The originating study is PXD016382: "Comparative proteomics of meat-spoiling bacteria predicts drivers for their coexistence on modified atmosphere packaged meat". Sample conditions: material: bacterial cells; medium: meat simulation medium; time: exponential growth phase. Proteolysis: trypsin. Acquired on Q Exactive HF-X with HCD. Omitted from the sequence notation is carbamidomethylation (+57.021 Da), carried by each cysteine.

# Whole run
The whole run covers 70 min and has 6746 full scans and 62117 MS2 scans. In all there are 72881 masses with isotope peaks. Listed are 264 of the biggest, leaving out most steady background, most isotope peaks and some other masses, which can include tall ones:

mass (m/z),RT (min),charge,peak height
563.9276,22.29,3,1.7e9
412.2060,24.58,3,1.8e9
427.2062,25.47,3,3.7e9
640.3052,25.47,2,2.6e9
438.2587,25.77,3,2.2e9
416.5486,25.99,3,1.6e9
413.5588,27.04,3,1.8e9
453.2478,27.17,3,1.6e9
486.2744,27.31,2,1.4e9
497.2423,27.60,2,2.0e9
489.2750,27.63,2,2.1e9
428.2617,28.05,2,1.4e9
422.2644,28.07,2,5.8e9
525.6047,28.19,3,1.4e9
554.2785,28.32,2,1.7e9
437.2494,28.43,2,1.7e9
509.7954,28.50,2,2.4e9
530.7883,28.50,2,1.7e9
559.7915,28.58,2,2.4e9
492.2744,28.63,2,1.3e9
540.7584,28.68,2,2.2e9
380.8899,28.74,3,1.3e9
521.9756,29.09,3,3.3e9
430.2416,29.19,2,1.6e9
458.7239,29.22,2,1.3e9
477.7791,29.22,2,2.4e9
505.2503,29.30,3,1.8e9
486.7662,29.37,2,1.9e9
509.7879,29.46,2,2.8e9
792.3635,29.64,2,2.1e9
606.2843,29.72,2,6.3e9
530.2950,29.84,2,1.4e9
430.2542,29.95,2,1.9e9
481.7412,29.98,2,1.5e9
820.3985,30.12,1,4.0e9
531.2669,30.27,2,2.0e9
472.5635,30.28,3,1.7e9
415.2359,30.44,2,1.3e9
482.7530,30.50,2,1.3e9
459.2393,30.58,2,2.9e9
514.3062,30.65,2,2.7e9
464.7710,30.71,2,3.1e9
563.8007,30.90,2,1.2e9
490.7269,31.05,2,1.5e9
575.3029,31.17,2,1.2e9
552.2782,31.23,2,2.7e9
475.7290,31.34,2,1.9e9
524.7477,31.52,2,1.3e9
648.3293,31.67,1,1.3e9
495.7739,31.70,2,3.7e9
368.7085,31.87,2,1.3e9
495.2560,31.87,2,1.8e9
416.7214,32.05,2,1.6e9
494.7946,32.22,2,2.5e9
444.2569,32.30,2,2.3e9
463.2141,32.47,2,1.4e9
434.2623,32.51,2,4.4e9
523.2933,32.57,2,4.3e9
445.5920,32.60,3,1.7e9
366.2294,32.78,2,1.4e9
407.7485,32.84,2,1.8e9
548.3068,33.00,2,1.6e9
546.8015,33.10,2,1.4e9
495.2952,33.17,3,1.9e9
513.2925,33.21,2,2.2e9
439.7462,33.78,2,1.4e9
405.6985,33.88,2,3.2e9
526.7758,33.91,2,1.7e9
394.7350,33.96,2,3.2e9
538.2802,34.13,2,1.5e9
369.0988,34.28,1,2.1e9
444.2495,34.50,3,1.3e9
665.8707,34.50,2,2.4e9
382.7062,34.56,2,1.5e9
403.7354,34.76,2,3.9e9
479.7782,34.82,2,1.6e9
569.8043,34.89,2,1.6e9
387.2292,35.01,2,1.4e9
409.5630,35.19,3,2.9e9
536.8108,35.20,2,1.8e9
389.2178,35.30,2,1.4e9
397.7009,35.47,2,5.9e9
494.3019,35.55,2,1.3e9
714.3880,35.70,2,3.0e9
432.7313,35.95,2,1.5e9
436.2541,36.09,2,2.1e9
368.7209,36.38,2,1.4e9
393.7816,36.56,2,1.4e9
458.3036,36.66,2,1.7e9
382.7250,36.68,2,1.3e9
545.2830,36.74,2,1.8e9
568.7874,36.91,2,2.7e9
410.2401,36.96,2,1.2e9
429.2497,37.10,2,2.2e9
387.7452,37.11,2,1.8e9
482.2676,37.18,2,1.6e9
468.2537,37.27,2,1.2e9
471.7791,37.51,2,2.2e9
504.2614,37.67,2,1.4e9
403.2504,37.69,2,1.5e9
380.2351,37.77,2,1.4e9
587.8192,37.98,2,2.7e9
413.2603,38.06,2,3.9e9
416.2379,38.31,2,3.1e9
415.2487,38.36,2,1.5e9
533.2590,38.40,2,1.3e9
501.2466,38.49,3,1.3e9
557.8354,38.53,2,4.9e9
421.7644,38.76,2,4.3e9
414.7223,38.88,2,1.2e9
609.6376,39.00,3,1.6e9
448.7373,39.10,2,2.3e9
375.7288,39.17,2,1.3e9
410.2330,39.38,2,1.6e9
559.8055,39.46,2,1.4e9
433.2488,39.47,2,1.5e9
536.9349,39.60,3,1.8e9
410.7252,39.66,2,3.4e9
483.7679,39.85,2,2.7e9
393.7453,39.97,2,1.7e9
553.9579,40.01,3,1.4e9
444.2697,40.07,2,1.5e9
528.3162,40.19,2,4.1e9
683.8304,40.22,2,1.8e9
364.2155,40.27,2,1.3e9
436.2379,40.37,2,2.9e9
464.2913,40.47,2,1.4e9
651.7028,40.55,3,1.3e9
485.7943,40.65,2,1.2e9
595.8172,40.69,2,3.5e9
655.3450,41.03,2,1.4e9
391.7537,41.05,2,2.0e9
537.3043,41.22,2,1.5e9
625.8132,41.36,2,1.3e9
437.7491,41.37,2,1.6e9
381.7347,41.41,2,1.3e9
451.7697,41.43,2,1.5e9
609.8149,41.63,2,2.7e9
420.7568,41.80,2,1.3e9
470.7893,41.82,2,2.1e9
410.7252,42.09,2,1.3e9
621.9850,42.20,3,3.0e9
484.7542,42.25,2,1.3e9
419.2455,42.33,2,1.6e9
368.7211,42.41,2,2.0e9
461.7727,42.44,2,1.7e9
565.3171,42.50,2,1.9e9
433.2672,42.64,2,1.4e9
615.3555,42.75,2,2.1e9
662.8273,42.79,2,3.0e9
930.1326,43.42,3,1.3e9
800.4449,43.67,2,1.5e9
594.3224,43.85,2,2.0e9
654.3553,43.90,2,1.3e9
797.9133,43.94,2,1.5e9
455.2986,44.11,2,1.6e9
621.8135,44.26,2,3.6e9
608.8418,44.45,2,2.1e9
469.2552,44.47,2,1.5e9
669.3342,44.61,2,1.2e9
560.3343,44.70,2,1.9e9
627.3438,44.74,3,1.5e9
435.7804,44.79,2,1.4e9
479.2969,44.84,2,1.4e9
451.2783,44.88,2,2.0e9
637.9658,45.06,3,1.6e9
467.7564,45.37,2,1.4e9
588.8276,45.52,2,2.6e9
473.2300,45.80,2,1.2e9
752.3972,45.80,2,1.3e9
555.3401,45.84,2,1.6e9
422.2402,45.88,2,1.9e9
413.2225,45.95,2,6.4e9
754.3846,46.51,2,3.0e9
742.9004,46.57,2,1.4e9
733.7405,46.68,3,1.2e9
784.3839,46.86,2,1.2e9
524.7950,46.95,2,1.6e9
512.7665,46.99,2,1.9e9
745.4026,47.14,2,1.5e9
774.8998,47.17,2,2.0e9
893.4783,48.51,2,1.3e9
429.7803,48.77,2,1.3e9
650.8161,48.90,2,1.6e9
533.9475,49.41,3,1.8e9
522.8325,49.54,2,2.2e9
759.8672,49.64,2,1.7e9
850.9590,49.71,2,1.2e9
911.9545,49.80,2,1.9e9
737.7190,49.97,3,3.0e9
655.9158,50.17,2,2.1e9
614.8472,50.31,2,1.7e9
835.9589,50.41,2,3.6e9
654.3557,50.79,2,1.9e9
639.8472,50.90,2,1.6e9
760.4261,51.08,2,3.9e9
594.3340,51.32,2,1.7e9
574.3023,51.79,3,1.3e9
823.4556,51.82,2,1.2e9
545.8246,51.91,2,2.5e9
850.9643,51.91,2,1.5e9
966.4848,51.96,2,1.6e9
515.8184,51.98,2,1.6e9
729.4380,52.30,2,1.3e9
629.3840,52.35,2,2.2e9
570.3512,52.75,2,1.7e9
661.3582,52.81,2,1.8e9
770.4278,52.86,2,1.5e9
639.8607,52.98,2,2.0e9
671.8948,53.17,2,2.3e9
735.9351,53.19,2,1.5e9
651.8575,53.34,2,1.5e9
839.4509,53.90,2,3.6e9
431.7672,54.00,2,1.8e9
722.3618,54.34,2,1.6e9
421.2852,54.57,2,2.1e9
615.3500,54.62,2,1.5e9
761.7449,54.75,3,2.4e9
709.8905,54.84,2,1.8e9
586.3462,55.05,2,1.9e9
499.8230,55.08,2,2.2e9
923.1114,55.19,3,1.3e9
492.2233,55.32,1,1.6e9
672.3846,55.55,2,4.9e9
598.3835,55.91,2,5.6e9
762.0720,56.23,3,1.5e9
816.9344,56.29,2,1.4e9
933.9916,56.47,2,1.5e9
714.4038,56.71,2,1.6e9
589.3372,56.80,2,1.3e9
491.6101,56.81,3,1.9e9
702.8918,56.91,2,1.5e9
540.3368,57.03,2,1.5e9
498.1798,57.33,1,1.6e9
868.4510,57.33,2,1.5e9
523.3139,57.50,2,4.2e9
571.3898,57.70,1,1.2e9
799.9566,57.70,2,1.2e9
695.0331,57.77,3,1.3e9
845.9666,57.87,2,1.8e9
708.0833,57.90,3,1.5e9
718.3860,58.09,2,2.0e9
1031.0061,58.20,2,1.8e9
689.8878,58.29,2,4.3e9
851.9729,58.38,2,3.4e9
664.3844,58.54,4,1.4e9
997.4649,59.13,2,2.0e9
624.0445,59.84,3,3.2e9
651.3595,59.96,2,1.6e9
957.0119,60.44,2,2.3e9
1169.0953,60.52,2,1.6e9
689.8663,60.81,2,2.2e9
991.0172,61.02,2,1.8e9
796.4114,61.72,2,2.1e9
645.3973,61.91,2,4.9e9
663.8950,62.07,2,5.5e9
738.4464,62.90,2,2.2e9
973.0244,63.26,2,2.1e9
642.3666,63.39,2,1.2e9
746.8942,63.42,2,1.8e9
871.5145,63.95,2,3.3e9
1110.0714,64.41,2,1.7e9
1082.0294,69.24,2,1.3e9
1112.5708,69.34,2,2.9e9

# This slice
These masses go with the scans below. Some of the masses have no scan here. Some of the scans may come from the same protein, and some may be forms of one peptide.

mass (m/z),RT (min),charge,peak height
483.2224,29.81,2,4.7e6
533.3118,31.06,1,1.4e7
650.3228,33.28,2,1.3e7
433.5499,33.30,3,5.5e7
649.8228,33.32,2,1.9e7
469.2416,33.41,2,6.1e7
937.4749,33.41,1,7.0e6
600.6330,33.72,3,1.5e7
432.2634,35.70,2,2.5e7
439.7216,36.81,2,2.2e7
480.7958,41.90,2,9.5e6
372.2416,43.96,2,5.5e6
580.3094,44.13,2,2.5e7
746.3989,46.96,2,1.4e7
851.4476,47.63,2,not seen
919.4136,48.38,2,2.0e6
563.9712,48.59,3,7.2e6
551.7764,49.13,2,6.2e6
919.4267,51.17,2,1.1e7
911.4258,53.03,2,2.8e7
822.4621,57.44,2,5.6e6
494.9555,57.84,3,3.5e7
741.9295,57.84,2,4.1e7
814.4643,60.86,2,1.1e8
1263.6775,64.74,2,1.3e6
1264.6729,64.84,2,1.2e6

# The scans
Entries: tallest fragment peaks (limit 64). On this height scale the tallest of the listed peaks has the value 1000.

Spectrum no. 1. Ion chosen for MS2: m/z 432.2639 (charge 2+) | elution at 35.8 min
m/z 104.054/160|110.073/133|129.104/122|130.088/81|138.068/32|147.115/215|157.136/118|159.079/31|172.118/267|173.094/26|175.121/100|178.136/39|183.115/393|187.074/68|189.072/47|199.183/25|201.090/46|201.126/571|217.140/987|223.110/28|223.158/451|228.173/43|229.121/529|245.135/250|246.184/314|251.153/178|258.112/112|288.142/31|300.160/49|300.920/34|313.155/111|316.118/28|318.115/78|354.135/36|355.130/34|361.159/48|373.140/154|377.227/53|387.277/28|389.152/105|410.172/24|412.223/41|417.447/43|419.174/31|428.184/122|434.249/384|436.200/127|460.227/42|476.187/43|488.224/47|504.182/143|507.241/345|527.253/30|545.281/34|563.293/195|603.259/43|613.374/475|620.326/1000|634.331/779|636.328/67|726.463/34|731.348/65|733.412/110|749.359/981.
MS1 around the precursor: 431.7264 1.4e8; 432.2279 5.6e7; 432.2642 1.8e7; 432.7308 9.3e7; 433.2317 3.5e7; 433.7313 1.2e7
Leading candidate: HIPELVR
Est. probability: 90%
From: UDP-N-acetylglucosamine 1-carboxyvinyltransferase (murA, A0AAW8RAK4)
Fragment assignments: {"613.374": "y_5", "223.158": "a_2", "251.153": "b_2", "110.073": "Imm-H", "175.121": "y_1", "726.463": "y_6", "387.277": "y_3"}
Likely also present: MILATCR [z=2] - b_2 245.135, y_3 436.200, y_4 507.241, y_5 620.326, y_6 733.412

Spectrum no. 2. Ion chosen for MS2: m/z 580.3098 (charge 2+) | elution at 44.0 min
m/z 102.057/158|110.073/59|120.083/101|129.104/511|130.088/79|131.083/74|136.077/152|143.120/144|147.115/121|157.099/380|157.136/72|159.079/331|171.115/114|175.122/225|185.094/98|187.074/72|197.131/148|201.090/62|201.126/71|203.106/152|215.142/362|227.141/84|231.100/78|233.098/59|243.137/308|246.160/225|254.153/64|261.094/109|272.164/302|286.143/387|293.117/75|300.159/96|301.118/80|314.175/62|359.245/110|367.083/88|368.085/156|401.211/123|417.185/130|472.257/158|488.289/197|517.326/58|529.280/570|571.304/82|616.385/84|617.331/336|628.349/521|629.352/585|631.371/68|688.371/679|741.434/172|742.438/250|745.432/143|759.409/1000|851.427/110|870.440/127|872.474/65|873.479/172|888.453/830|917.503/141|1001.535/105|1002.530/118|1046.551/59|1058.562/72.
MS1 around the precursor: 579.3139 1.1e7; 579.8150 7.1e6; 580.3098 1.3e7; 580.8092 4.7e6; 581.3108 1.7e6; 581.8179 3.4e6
Leading candidate: TGLEAAEELAR
Est. probability: 99%
From: Permease (CKN69_05715, A0A7Z8CZN9)
Fragment assignments: {"759.409": "y_7", "888.453": "y_8", "688.371": "y_6", "617.331": "y_5", "159.079": "b_2", "272.164": "b_3", "175.122": "y_1", "246.160": "y_2", "488.289": "y_4", "102.057": "Imm-E", "870.440": "y_8-H2O", "401.211": "b_4", "1002.530": "y_9 M+1", "359.245": "y_3", "1001.535": "y_9", "300.159": "int. GLE", "571.304": "precursor-H2O²⁺", "131.083": "a_2", "1058.562": "y_10", "254.153": "b_3-H2O", "314.175": "int. LEA"}
Likely also present: GVEMIVGPEAR [z=2] - b_2 157.099, b_3 286.143, b_4 417.185, y_4 472.257, y_5 529.280, y_6 628.349, y_7 741.434, y_8 872.474

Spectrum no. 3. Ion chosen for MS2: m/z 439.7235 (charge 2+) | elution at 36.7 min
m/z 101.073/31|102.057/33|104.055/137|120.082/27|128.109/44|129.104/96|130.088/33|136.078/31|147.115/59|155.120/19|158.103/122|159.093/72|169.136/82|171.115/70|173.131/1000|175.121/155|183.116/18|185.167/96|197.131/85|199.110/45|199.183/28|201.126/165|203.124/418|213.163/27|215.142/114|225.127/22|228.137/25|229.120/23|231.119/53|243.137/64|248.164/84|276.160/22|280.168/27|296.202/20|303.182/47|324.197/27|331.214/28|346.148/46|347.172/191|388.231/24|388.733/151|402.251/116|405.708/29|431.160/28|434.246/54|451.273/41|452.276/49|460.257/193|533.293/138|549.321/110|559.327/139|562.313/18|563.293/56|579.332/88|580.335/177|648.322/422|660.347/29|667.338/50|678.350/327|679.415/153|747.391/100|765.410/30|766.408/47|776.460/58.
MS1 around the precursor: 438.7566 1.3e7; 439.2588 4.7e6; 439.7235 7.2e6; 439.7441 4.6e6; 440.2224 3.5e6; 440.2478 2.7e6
Leading candidate: MVDMAGVR
Est. probability: 90%
From: Permease (CKN69_05715, A0A7Z8CZN9)
Fragment assignments: {"648.322": "y_6", "203.124": "a_2", "175.121": "y_1", "533.293": "y_5", "104.055": "Imm-M", "402.251": "y_4", "747.391": "y_7", "231.119": "b_2", "346.148": "b_3", "331.214": "y_3", "228.137": "int. AGV"}

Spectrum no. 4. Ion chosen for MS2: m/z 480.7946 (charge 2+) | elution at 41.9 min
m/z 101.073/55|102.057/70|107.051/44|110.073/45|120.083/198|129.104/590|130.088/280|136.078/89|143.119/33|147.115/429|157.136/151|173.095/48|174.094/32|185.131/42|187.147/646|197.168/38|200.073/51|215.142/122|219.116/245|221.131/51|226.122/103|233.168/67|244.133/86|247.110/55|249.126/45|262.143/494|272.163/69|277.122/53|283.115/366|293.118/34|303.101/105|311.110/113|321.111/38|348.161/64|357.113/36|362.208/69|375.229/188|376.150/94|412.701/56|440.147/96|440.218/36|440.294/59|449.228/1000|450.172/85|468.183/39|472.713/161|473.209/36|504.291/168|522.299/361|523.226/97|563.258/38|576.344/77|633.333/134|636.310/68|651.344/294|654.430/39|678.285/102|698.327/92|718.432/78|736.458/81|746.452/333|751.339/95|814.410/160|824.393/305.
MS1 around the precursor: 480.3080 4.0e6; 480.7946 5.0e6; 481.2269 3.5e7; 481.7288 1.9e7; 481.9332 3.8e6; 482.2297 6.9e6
Leading candidate: TIGITLSQK
Est. probability: 75%
Next best: TIGLTLSQK, probability 25%
Leucine and isoleucine cannot be told apart here.
From: 5-formyltetrahydrofolate cyclo-ligase (CKN69_12270, A0A7Z8CYE5)
Fragment assignments for the leading candidate: {"187.147": "a_2", "129.104": "y_1-H2O", "147.115": "y_1", "746.452": "y_7", "130.088": "y_1-NH3", "215.142": "b_2", "576.344": "y_5", "272.163": "b_3", "362.208": "y_3", "101.073": "Imm-Q"}
Likely also present: M(ox)YEFLDK [z=2] - y_2 262.143, b_2 311.110, y_3 375.229, y_4 522.299, y_5 651.344, y_6 814.410

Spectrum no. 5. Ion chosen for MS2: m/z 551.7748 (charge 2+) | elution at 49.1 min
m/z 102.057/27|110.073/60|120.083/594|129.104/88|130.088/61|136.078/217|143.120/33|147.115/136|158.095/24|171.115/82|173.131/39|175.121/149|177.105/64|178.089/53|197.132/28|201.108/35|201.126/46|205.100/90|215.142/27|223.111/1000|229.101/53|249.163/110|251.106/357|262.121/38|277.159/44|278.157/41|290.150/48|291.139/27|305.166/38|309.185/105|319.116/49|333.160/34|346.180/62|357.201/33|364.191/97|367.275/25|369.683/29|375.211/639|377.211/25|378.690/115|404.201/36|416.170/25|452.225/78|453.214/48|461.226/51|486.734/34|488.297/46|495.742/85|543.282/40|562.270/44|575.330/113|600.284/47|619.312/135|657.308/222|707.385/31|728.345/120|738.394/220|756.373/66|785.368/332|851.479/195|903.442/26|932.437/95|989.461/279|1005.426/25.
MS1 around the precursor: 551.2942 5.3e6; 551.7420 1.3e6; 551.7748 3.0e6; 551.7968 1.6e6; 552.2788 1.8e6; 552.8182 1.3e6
Leading candidate: IGFGAGFYDR
Est. probability: 99%
From: 5-formyltetrahydrofolate cyclo-ligase (CKN69_12270, A0A7Z8CYE5)
Fragment assignments: {"375.211": "b_4", "120.083": "Imm-F", "785.368": "y_7", "989.461": "y_9", "657.308": "y_5", "136.078": "Imm-Y", "175.121": "y_1", "728.345": "y_6", "932.437": "y_8", "171.115": "b_2", "290.150": "y_2", "453.214": "y_3", "600.284": "y_4", "262.121": "int. GFG", "333.160": "int. GFGA", "357.201": "b_4-H2O", "143.120": "a_2", "158.095": "y_1-NH3"}
Likely also present: SYLYSIPMK [z=2] - y_1 147.115, b_2 251.106, y_2 278.157, b_3 364.191, y_4 488.297, y_5 575.330, y_6 738.394, y_7 851.479

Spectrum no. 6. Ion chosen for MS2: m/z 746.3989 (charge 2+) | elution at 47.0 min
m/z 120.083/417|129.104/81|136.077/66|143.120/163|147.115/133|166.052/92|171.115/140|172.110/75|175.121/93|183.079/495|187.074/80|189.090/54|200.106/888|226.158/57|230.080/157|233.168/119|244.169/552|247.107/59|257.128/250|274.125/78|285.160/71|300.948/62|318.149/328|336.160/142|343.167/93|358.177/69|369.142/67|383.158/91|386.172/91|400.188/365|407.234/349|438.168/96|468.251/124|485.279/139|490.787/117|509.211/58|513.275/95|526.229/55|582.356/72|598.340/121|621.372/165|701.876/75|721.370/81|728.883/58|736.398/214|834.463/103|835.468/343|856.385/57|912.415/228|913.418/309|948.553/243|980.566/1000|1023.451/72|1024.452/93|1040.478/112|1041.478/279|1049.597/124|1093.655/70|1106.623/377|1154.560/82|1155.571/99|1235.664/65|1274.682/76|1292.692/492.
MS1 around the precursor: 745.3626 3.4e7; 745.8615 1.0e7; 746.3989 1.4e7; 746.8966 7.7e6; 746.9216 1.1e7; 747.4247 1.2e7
Leading candidate: AQGEGTIVDTIYPK
Est. probability: 99%
From: UDP-N-acetylglucosamine 1-carboxyvinyltransferase (murA, A0AAW8RAK4)
Fragment assignments: {"200.106": "b_2", "244.169": "y_2", "183.079": "b_2-NH3", "1292.692": "y_12", "1106.623": "y_10", "407.234": "y_3", "835.468": "y_7", "257.128": "b_3", "948.553": "y_8", "736.398": "y_6", "621.372": "y_5", "147.115": "y_1", "1049.597": "y_9", "386.172": "b_4", "129.104": "y_1-H2O", "187.074": "int. GE", "1274.682": "y_12-H2O", "701.876": "y_13-H2O²⁺", "172.110": "a_2", "358.177": "a_4", "369.142": "b_4-NH3", "136.077": "Imm-Y", "1235.664": "y_11", "226.158": "y_2-H2O", "526.229": "b_6-H2O"}

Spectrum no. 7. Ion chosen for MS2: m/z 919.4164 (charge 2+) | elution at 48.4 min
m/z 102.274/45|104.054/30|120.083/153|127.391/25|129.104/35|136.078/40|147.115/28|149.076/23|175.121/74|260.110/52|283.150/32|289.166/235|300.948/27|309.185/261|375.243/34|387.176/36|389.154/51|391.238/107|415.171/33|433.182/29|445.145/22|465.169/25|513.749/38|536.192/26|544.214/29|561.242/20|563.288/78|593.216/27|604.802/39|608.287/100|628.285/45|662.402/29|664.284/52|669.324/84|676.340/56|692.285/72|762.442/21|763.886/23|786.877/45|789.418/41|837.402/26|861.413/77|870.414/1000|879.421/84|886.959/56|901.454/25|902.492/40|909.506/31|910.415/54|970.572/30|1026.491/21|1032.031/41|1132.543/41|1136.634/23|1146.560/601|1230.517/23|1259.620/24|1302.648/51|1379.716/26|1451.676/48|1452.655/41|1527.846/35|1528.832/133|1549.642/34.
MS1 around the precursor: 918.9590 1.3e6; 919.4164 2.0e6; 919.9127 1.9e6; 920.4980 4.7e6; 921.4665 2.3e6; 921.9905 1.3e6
Leading candidate: MQEM(ox)GVPMEIGEDSIR
Est. probability: 90%
From: UDP-N-acetylglucosamine 1-carboxyvinyltransferase (murA, A0AAW8RAK4)
Fragment assignments: {"1146.560": "y_10", "175.121": "y_1", "692.285": "b_6", "676.340": "y_6", "910.415": "precursor-H2O²⁺", "260.110": "b_2", "664.284": "a_6", "1302.648": "y_12", "389.154": "b_3", "628.285": "b_6-CH4SO", "789.418": "y_7", "375.243": "y_3", "104.054": "Imm-M", "433.182": "int. EM(ox)GV", "593.216": "b_5", "536.192": "b_4"}

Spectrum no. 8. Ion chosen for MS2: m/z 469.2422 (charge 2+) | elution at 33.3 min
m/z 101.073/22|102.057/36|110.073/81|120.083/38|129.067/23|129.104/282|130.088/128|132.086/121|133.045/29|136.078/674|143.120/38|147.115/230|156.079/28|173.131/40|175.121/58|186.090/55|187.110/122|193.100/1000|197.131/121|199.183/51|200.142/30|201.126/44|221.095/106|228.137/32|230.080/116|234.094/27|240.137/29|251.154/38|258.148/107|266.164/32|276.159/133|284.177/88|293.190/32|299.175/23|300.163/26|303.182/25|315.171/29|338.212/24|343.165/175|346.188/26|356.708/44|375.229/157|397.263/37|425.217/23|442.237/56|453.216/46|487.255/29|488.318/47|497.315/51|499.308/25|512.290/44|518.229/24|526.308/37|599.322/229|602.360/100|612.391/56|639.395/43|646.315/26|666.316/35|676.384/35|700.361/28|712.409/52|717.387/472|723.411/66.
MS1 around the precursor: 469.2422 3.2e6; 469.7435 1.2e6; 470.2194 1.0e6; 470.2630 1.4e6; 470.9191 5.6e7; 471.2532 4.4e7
Leading candidate: GYDNIVEK
Est. probability: 99%
From: UDP-N-acetylglucosamine 1-carboxyvinyltransferase (murA, A0AAW8RAK4)
Fragment assignments: {"193.100": "a_2", "136.078": "Imm-Y", "717.387": "y_6", "129.104": "y_1-H2O", "147.115": "y_1", "343.165": "int. DNI", "375.229": "y_3", "276.159": "y_2", "130.088": "y_1-NH3", "230.080": "int. DN", "258.148": "y_2-H2O", "221.095": "b_2", "602.360": "y_5", "442.237": "int. DNIV", "488.318": "y_4", "102.057": "Imm-E", "228.137": "int. NI", "200.142": "int. NI-CO", "700.361": "y_6-NH3"}

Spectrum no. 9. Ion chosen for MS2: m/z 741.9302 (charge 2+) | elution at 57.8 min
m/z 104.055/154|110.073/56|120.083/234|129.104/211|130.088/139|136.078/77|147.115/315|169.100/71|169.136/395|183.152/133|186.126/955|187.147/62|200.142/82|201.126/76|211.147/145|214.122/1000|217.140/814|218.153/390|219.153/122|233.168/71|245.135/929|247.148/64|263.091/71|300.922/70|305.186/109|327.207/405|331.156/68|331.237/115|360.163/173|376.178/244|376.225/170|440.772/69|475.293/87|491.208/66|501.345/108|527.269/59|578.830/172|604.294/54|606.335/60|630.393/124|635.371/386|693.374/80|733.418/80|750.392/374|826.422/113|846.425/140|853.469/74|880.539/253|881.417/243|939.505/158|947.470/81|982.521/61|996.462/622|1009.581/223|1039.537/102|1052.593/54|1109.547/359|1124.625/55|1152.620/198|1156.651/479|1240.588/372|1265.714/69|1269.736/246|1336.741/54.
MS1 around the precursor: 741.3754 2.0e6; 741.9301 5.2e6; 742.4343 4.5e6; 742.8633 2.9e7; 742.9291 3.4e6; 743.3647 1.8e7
Leading candidate: NVIFEHLEGLIAK
Est. probability: 99%
From: UDP-N-acetylglucosamine 1-carboxyvinyltransferase (murA, A0AAW8RAK4)
Fragment assignments: {"214.122": "b_2", "186.126": "a_2", "1156.651": "y_10", "327.207": "b_3", "218.153": "y_2", "635.371": "y_11²⁺", "147.115": "y_1", "880.539": "y_8", "1269.736": "y_11", "120.083": "Imm-F", "1009.581": "y_9", "129.104": "y_1-H2O", "1152.620": "b_10", "578.830": "y_10²⁺", "130.088": "y_1-NH3", "630.393": "y_6", "331.237": "y_3", "501.345": "y_5", "1039.537": "b_9", "200.142": "y_2-H2O", "733.418": "precursor-NH3²⁺", "201.126": "y_2-NH3", "853.469": "b_7", "440.772": "y_8²⁺", "1265.714": "b_11", "982.521": "b_8", "527.269": "int. IFEH", "110.073": "Imm-H", "1124.625": "a_10", "1336.741": "b_12"}
Likely also present: LMMLDMGSMVAGTK [z=2] - b_2 245.135, y_3 305.186, b_3 376.178, y_4 376.225, y_5 475.293, b_5 604.294, y_6 606.335, y_7 693.374, y_8 750.392, y_10 996.462, y_11 1109.547, y_12 1240.588

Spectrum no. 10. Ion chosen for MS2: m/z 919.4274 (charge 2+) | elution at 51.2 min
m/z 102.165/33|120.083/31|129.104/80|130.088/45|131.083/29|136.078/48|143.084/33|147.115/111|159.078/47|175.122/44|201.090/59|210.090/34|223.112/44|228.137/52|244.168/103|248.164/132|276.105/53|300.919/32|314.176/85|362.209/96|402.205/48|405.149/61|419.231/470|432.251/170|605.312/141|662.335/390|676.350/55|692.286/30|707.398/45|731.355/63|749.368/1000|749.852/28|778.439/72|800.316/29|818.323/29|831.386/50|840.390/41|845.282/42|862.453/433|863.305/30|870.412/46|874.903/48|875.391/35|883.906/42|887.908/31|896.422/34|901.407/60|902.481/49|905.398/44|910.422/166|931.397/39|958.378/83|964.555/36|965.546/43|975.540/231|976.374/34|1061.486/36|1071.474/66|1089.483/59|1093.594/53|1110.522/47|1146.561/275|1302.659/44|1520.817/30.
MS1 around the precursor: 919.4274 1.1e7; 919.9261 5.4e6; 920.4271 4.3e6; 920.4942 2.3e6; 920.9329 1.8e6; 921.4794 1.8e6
The same precursor as scan 7, but 3 min later. A modification may sit on another residue here, which would move the fragments between the two sites. The peaks in common include that scan's b_6, y_1, y_10 and y_12.
Leading candidate: M(ox)QEMGVPMEIGEDSIR
Est. probability: 90%
From: UDP-N-acetylglucosamine 1-carboxyvinyltransferase (murA, A0AAW8RAK4)
Fragment assignments: {"1146.561": "y_10", "910.422": "precursor-H2O²⁺", "405.149": "b_3", "276.105": "b_2", "175.122": "y_1", "1302.659": "y_12", "692.286": "b_6"}

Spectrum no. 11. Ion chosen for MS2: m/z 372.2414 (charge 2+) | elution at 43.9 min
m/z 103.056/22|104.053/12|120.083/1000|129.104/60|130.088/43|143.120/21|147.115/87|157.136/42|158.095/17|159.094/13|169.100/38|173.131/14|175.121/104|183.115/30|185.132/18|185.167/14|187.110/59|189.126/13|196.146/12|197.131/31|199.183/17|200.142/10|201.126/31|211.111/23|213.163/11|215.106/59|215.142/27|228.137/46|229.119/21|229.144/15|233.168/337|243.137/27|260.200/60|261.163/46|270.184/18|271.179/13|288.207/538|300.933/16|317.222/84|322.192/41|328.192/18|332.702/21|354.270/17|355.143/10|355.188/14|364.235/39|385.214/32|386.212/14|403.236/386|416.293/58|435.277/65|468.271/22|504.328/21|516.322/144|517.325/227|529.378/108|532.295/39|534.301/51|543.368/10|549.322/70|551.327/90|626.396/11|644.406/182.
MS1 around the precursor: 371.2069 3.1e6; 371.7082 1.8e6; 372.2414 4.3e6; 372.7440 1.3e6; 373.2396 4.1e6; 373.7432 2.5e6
Leading candidate: VDLVGLK
Est. probability: 99%
From: Permease (CKN69_05715, A0A7Z8CZN9)
Fragment assignments: {"644.406": "y_6", "529.378": "y_5", "147.115": "y_1", "317.222": "y_3", "260.200": "y_2", "129.104": "y_1-H2O", "187.110": "a_2", "215.106": "b_2", "416.293": "y_4", "130.088": "y_1-NH3", "328.192": "b_3", "626.396": "y_6-H2O"}

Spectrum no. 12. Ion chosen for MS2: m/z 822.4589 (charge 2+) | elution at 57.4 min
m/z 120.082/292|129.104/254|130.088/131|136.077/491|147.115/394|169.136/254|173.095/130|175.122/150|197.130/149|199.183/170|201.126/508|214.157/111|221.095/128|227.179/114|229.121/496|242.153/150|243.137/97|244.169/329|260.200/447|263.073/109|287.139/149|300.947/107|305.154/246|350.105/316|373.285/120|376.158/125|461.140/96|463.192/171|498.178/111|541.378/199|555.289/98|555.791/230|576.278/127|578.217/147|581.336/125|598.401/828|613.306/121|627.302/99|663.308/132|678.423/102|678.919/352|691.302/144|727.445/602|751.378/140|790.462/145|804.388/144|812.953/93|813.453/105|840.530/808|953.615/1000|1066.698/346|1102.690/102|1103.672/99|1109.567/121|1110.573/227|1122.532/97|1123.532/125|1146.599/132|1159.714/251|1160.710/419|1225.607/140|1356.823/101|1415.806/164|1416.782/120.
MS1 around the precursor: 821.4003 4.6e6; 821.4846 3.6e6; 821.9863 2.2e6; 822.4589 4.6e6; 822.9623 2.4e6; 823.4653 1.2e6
Leading candidate: VESDM(ox)ILLEGPAILK
Est. probability: 99%
From: UDP-N-acetylglucosamine 1-carboxyvinyltransferase (murA, A0AAW8RAK4)
Fragment assignments: {"953.615": "y_9", "598.401": "y_6", "840.530": "y_8", "727.445": "y_7", "201.126": "a_2", "229.121": "b_2", "260.200": "y_2", "147.115": "y_1", "1066.698": "y_10", "350.105": "int. SDM(ox)", "129.104": "y_1-H2O", "541.378": "y_5", "463.192": "int. SDM(ox)I", "199.183": "int. IL-CO", "1415.806": "y_13", "578.217": "b_5", "790.462": "precursor-CH4SO²⁺", "691.302": "b_6", "804.388": "b_7", "663.308": "a_6", "130.088": "y_1-NH3", "376.158": "int. DM(ox)I", "373.285": "y_3", "227.179": "int. IL", "263.073": "int. DM(ox)", "813.453": "precursor-H2O²⁺", "627.302": "b_6-CH4SO", "243.137": "int. LE"}

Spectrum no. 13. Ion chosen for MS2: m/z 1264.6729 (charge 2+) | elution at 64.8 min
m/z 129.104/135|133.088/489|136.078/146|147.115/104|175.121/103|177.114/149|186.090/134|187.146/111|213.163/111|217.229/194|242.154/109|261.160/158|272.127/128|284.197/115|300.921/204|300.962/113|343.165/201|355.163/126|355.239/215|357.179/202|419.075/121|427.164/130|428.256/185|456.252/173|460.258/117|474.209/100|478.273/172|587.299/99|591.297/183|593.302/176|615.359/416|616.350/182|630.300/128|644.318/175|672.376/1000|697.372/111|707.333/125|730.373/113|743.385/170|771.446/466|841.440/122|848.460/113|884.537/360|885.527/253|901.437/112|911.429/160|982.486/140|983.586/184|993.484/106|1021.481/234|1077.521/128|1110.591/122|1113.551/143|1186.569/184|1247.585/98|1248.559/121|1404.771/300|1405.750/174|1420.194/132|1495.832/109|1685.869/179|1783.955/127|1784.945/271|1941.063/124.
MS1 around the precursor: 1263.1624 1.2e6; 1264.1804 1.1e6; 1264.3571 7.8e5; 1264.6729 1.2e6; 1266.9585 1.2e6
Leading candidate: AIDGVMGVVEDDTLQ(deam)VIVGPGTVNK isolated at M+1
Est. probability: 90%
From: Permease (CKN69_05715, A0A7Z8CZN9)
Fragment assignments: {"672.376": "y_7", "771.446": "y_8", "615.359": "y_6", "884.537": "y_9", "1784.945": "y_17", "357.179": "b_4", "428.256": "a_5", "983.586": "y_10", "1685.869": "y_16", "644.318": "b_7", "456.252": "b_5", "743.385": "b_8", "261.160": "y_2", "129.104": "y_1-H2O", "272.127": "int. DGV", "1941.063": "y_19", "147.115": "y_1", "587.299": "b_6"}

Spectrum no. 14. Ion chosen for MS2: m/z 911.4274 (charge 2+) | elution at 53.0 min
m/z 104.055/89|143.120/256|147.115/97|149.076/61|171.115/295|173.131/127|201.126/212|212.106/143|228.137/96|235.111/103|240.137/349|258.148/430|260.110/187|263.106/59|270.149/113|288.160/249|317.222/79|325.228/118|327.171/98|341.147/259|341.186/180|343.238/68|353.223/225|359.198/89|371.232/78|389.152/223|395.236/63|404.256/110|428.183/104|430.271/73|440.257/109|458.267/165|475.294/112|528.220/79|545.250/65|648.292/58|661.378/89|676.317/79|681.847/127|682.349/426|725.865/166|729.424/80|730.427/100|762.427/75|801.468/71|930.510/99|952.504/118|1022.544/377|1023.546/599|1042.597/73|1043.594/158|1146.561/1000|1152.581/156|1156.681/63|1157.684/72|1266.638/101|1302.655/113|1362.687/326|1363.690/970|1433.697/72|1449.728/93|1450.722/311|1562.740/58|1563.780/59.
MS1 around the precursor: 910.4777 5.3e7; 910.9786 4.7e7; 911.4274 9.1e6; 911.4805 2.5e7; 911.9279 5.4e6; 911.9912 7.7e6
Compared with scan 7, the neutral mass is about 15.98 Da lighter. The peaks in common include scan 7's b_2, b_3, y_10 and y_12.
Leading candidate: MQEMGVPMEIGEDSIR
Est. probability: 90%
From: UDP-N-acetylglucosamine 1-carboxyvinyltransferase (murA, A0AAW8RAK4)
Fragment assignments: {"1146.561": "y_10", "389.152": "b_3", "260.110": "b_2", "1302.655": "y_12", "104.055": "Imm-M", "1433.697": "y_13", "1562.740": "y_14"}

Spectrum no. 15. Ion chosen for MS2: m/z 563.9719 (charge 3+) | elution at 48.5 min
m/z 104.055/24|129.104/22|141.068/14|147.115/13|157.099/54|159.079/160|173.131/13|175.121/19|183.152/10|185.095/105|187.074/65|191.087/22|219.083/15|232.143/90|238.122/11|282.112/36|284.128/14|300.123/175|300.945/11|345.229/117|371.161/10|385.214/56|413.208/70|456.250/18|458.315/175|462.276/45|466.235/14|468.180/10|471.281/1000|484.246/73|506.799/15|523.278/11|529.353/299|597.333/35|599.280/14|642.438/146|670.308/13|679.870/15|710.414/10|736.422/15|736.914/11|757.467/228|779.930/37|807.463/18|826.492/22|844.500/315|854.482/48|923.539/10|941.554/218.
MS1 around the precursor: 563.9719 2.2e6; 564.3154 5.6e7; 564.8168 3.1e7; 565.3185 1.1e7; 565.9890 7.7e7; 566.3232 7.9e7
Leading candidate: MSLNDEEKVDLVGLK
Est. probability: 90%
From: Permease (CKN69_05715, A0A7Z8CZN9)
Fragment assignments: {"779.930": "y_14²⁺", "104.055": "Imm-M", "191.087": "a_2", "219.083": "b_2", "679.870": "y_12²⁺", "147.115": "y_1"}

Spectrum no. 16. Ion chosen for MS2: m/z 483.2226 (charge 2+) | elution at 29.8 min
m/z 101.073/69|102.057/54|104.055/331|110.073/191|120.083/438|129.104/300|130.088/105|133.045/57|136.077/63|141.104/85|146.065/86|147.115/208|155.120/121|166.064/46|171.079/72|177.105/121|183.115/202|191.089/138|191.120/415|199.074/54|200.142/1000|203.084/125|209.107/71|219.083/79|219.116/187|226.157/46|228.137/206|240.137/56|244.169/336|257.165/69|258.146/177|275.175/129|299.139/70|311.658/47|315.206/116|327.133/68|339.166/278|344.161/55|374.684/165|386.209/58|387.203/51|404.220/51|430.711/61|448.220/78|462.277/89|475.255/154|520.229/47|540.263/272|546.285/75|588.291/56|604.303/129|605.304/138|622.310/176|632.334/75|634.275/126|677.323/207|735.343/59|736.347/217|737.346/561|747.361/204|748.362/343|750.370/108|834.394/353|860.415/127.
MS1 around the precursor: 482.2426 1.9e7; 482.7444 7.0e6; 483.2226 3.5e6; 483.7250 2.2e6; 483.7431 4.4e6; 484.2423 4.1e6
Leading candidate: MSLNDEEK
Est. probability: 99%
From: Permease (CKN69_05715, A0A7Z8CZN9)
Fragment assignments: {"834.394": "y_7", "104.055": "Imm-M", "129.104": "y_1-H2O", "147.115": "y_1", "747.361": "y_6", "258.146": "y_2-H2O", "191.089": "a_2", "634.275": "y_5", "130.088": "y_1-NH3", "219.083": "b_2", "102.057": "Imm-E", "520.229": "y_4"}
Likely also present: NLMEAEQK [z=2] - b_2 228.137, y_2 275.175, y_3 404.220, y_4 475.255, y_5 604.303, y_6 735.343

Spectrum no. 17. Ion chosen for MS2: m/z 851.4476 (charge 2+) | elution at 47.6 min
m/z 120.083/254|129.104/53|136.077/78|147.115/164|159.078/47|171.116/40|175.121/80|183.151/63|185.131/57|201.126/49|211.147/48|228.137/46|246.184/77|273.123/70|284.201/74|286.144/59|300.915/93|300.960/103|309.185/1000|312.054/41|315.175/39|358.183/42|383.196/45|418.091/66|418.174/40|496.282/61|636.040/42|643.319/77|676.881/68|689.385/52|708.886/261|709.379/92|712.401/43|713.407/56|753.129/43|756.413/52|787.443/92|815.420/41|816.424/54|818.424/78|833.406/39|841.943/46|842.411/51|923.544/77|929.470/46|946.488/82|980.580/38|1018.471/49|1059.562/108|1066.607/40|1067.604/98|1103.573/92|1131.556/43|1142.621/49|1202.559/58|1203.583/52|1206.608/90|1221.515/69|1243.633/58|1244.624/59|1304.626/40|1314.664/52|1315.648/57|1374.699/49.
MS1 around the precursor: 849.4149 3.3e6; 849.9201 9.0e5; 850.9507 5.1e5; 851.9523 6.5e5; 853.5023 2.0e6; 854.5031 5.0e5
Leading candidate: LGDPIM(ox)IQETDQVVK
Est. probability: 90%
From: Permease (CKN69_05715, A0A7Z8CZN9)
Fragment assignments: {"708.886": "y_12²⁺", "147.115": "y_1", "1059.562": "y_9", "1206.608": "y_10", "946.488": "y_8", "818.424": "y_7", "246.184": "y_2", "643.319": "b_6", "676.881": "y_12-CH4SO²⁺", "496.282": "b_5", "286.144": "b_3", "129.104": "y_1-H2O", "689.385": "y_6", "756.413": "b_7", "1142.621": "y_10-CH4SO", "929.470": "y_8-NH3", "383.196": "b_4", "358.183": "int. PIM(ox)", "171.116": "b_2"}

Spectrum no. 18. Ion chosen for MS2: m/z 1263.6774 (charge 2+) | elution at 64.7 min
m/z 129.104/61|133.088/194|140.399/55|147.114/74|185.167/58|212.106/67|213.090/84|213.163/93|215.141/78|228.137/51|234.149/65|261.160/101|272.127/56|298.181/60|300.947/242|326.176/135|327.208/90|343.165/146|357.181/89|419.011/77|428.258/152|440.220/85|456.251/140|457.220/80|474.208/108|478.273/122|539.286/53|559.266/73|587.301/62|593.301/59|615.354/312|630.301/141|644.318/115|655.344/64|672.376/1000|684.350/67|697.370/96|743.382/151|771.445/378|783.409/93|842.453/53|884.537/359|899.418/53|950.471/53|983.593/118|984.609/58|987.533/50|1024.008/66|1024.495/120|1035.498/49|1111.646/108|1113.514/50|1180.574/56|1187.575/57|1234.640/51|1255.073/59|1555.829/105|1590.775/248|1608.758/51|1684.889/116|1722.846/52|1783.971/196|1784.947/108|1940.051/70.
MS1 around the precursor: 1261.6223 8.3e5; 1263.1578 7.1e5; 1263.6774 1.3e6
Leading candidate: AIDGVMGVVEDDTLQVIVGPGTVNK
Est. probability: 99%
From: Permease (CKN69_05715, A0A7Z8CZN9)
Fragment assignments: {"672.376": "y_7", "771.445": "y_8", "884.537": "y_9", "615.354": "y_6", "1783.971": "y_17", "428.258": "a_5", "743.382": "b_8", "456.251": "b_5", "983.593": "y_10", "1684.889": "y_16", "644.318": "b_7", "1111.646": "y_11", "1555.829": "y_15", "261.160": "y_2", "213.163": "int. VI", "357.181": "b_4", "215.141": "int. TL", "147.114": "y_1", "1940.051": "y_19", "212.106": "int. GPG", "655.344": "y_7-NH3", "587.301": "b_6", "129.104": "y_1-H2O", "185.167": "int. VI-CO", "272.127": "int. DGV", "842.453": "b_9", "228.137": "int. QV"}

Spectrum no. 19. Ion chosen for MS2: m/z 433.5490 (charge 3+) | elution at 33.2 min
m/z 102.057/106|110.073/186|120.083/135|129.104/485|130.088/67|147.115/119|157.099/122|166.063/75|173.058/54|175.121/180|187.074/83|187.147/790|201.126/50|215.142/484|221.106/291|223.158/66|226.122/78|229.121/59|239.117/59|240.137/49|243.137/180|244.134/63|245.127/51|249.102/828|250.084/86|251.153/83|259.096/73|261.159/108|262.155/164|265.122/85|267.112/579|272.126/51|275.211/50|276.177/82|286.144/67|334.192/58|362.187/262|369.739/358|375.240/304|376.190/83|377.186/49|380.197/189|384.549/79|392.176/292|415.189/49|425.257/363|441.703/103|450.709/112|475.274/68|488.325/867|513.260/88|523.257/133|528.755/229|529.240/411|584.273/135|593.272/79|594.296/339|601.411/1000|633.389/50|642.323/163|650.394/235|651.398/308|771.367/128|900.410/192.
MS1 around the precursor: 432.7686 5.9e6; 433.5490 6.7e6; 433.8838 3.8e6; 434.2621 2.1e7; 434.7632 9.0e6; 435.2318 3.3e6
Leading candidate: IEGVEELHGCR
Est. probability: 99%
From: UDP-N-acetylglucosamine 1-carboxyvinyltransferase (murA, A0AAW8RAK4)
Fragment assignments: {"215.142": "a_2", "529.240": "y_4", "392.176": "y_3", "362.187": "int. ELH-H2O", "528.755": "y_9²⁺", "900.410": "y_7", "380.197": "int. ELH", "110.073": "Imm-H", "243.137": "b_2", "175.121": "y_1", "642.323": "y_5", "584.273": "y_10-H2O²⁺", "771.367": "y_6", "450.709": "y_7²⁺", "102.057": "Imm-E", "441.703": "y_7-H2O²⁺", "265.122": "y_4²⁺", "593.272": "y_10²⁺", "286.144": "int. EGV", "377.186": "y_6-H2O²⁺", "415.189": "int. EGVE"}
Likely also present: DGVAFDGGK [z=2] - y_1 147.115, b_2 173.058, y_3 261.159, b_3 272.126, y_4 376.190, y_5 523.257, y_6 594.296

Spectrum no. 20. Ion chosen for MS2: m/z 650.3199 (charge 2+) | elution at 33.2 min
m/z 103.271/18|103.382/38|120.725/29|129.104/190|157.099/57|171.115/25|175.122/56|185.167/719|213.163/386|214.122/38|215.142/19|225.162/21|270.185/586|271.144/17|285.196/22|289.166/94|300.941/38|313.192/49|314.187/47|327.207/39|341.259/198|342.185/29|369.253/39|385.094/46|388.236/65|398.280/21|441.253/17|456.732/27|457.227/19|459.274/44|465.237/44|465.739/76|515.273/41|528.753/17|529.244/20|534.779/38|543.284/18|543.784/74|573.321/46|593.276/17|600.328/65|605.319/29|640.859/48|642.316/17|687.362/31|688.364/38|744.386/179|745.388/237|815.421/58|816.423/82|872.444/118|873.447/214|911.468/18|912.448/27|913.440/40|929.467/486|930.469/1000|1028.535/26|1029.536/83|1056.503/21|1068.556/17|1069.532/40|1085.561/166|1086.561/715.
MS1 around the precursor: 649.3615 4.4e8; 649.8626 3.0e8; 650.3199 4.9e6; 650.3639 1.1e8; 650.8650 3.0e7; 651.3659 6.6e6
Leading candidate: not identified

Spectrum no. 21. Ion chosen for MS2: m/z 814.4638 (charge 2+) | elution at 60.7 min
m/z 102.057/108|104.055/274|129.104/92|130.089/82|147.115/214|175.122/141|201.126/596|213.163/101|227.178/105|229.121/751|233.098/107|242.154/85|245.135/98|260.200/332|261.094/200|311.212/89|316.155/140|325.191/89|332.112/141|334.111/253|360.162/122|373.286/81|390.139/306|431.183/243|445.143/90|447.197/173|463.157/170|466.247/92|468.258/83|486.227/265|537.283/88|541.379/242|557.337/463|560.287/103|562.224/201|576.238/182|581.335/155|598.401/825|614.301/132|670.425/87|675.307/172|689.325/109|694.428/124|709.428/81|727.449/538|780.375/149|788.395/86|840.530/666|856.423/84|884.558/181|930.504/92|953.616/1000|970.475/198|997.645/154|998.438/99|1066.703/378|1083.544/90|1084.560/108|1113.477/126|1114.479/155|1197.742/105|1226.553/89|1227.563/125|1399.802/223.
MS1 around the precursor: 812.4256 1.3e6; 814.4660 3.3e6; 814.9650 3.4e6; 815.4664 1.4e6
Relative to scan 12, this peptide measures about 15.99 Da lighter. The peaks in common include that scan's y_2, y_3, y_5, y_6, y_7, y_8, y_9 and y_10. Shifted by that mass: that scan's b_5 to 562.224, b_6 to 675.307, b_7 to 788.395, y_13 to 1399.802.
Leading candidate: VESDMILLEGPAILK
Est. probability: 99%
From: UDP-N-acetylglucosamine 1-carboxyvinyltransferase (murA, A0AAW8RAK4)
Fragment assignments: {"953.616": "y_9", "598.401": "y_6", "229.121": "b_2", "840.530": "y_8", "201.126": "a_2", "727.449": "y_7", "1066.703": "y_10", "260.200": "y_2", "104.055": "Imm-M", "334.111": "int. SDM", "431.183": "b_4", "541.379": "y_5", "1399.802": "y_13", "147.115": "y_1", "562.224": "b_5", "447.197": "int. SDMI", "675.307": "b_6", "463.157": "int. ESDM", "332.112": "int. ESD", "316.155": "b_3", "360.162": "int. DMI", "102.057": "Imm-E", "227.178": "int. IL", "1197.742": "y_11", "245.135": "int. MI", "129.104": "y_1-H2O", "788.395": "b_7", "130.089": "y_1-NH3", "373.286": "y_3", "709.428": "y_7-H2O"}

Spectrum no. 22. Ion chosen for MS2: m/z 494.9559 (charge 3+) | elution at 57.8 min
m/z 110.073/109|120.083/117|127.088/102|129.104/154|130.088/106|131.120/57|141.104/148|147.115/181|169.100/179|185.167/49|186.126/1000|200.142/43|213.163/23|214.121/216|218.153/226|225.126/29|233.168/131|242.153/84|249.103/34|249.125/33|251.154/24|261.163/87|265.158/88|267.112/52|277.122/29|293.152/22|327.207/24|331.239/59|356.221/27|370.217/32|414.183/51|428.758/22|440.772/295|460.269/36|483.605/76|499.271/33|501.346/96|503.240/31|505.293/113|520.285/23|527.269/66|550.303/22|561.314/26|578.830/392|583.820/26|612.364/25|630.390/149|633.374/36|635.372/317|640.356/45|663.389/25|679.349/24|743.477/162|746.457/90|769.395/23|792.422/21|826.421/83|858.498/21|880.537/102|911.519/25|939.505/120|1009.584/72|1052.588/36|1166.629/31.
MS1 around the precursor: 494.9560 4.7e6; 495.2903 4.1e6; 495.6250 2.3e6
The same neutral mass as scan 9, in a different charge state and at about the same time. The peaks in common include that scan's y_3, y_5, y_6, y_8, y_8²⁺, y_9, y_10²⁺ and y_11²⁺.
Leading candidate: NVIFEHLEGLIAK
Est. probability: 99%
From: UDP-N-acetylglucosamine 1-carboxyvinyltransferase (murA, A0AAW8RAK4)
Fragment assignments: {"186.126": "a_2", "578.830": "y_10²⁺", "635.372": "y_11²⁺", "440.772": "y_8²⁺", "218.153": "y_2", "214.121": "b_2", "147.115": "y_1", "743.477": "y_7", "129.104": "y_1-H2O", "630.390": "y_6", "233.168": "int. IF-CO", "120.083": "Imm-F", "505.293": "y_9²⁺", "110.073": "Imm-H", "130.088": "y_1-NH3", "880.537": "y_8", "501.346": "y_5", "261.163": "int. IF", "1009.584": "y_9", "527.269": "int. IFEH", "331.239": "y_3", "267.112": "int. EH", "414.183": "int. FEH", "185.167": "int. VI-CO", "200.142": "y_2-H2O", "249.103": "int. EH-H2O", "249.125": "int. FE-CO", "277.122": "int. FE", "327.207": "b_3", "251.154": "int. HL", "213.163": "int. VI"}

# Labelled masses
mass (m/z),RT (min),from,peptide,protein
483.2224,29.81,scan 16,MSLNDEEK,Permease (A0A7Z8CZN9)
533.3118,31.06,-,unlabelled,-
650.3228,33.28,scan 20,unlabelled,-
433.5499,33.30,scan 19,IEGVEELHGCR,murA
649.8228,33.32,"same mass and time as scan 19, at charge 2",IEGVEELHGCR,murA
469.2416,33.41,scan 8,GYDNIVEK,murA
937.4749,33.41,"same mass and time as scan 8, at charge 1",GYDNIVEK,murA
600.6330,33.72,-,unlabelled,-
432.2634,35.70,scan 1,HIPELVR,murA
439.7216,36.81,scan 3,MVDMAGVR,Permease (A0A7Z8CZN9)
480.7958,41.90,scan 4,TIGITLSQK (I or L uncertain),5-formyltetrahydrofolate cyclo-ligase (A0A7Z8CYE5)
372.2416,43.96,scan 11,VDLVGLK,Permease (A0A7Z8CZN9)
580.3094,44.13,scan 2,TGLEAAEELAR,Permease (A0A7Z8CZN9)
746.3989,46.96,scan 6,AQGEGTIVDTIYPK,murA
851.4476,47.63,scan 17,LGDPIM(ox)IQETDQVVK,Permease (A0A7Z8CZN9)
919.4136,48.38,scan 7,MQEM(ox)GVPMEIGEDSIR,murA
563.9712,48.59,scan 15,MSLNDEEKVDLVGLK,Permease (A0A7Z8CZN9)
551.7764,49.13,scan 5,IGFGAGFYDR,5-formyltetrahydrofolate cyclo-ligase (A0A7Z8CYE5)
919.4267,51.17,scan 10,M(ox)QEMGVPMEIGEDSIR,murA
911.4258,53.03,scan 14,MQEMGVPMEIGEDSIR,murA
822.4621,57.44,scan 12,VESDM(ox)ILLEGPAILK,murA
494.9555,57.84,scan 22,NVIFEHLEGLIAK,murA
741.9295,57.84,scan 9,NVIFEHLEGLIAK,murA
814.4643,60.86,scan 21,VESDMILLEGPAILK,murA
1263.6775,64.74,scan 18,AIDGVMGVVEDDTLQVIVGPGTVNK,Permease (A0A7Z8CZN9)
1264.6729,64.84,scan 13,AIDGVMGVVEDDTLQ(deam)VIVGPGTVNK isolated at M+1,Permease (A0A7Z8CZN9)

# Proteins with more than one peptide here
- Scans 1, 6, 7, 8, 9, 10, 12, 14, 19, 21 and 22: 7 peptides of UDP-N-acetylglucosamine 1-carboxyvinyltransferase (murA, A0AAW8RAK4). These scans cover residues 217-227, 255-283, 318-331, 335-341, 348-362 and 399-406 of its 421 residues.
- Scans 2, 3, 11, 13, 15, 16, 17 and 18: 7 peptides of Permease (CKN69_05715, A0A7Z8CZN9). These scans cover residues 35-74, 79-101 and 105-115 of its 486 residues.
- Scans 4 and 5: 2 peptides of 5-formyltetrahydrofolate cyclo-ligase (CKN69_12270, A0A7Z8CYE5). These scans cover residues 44-52 and 132-141 of its 178 residues.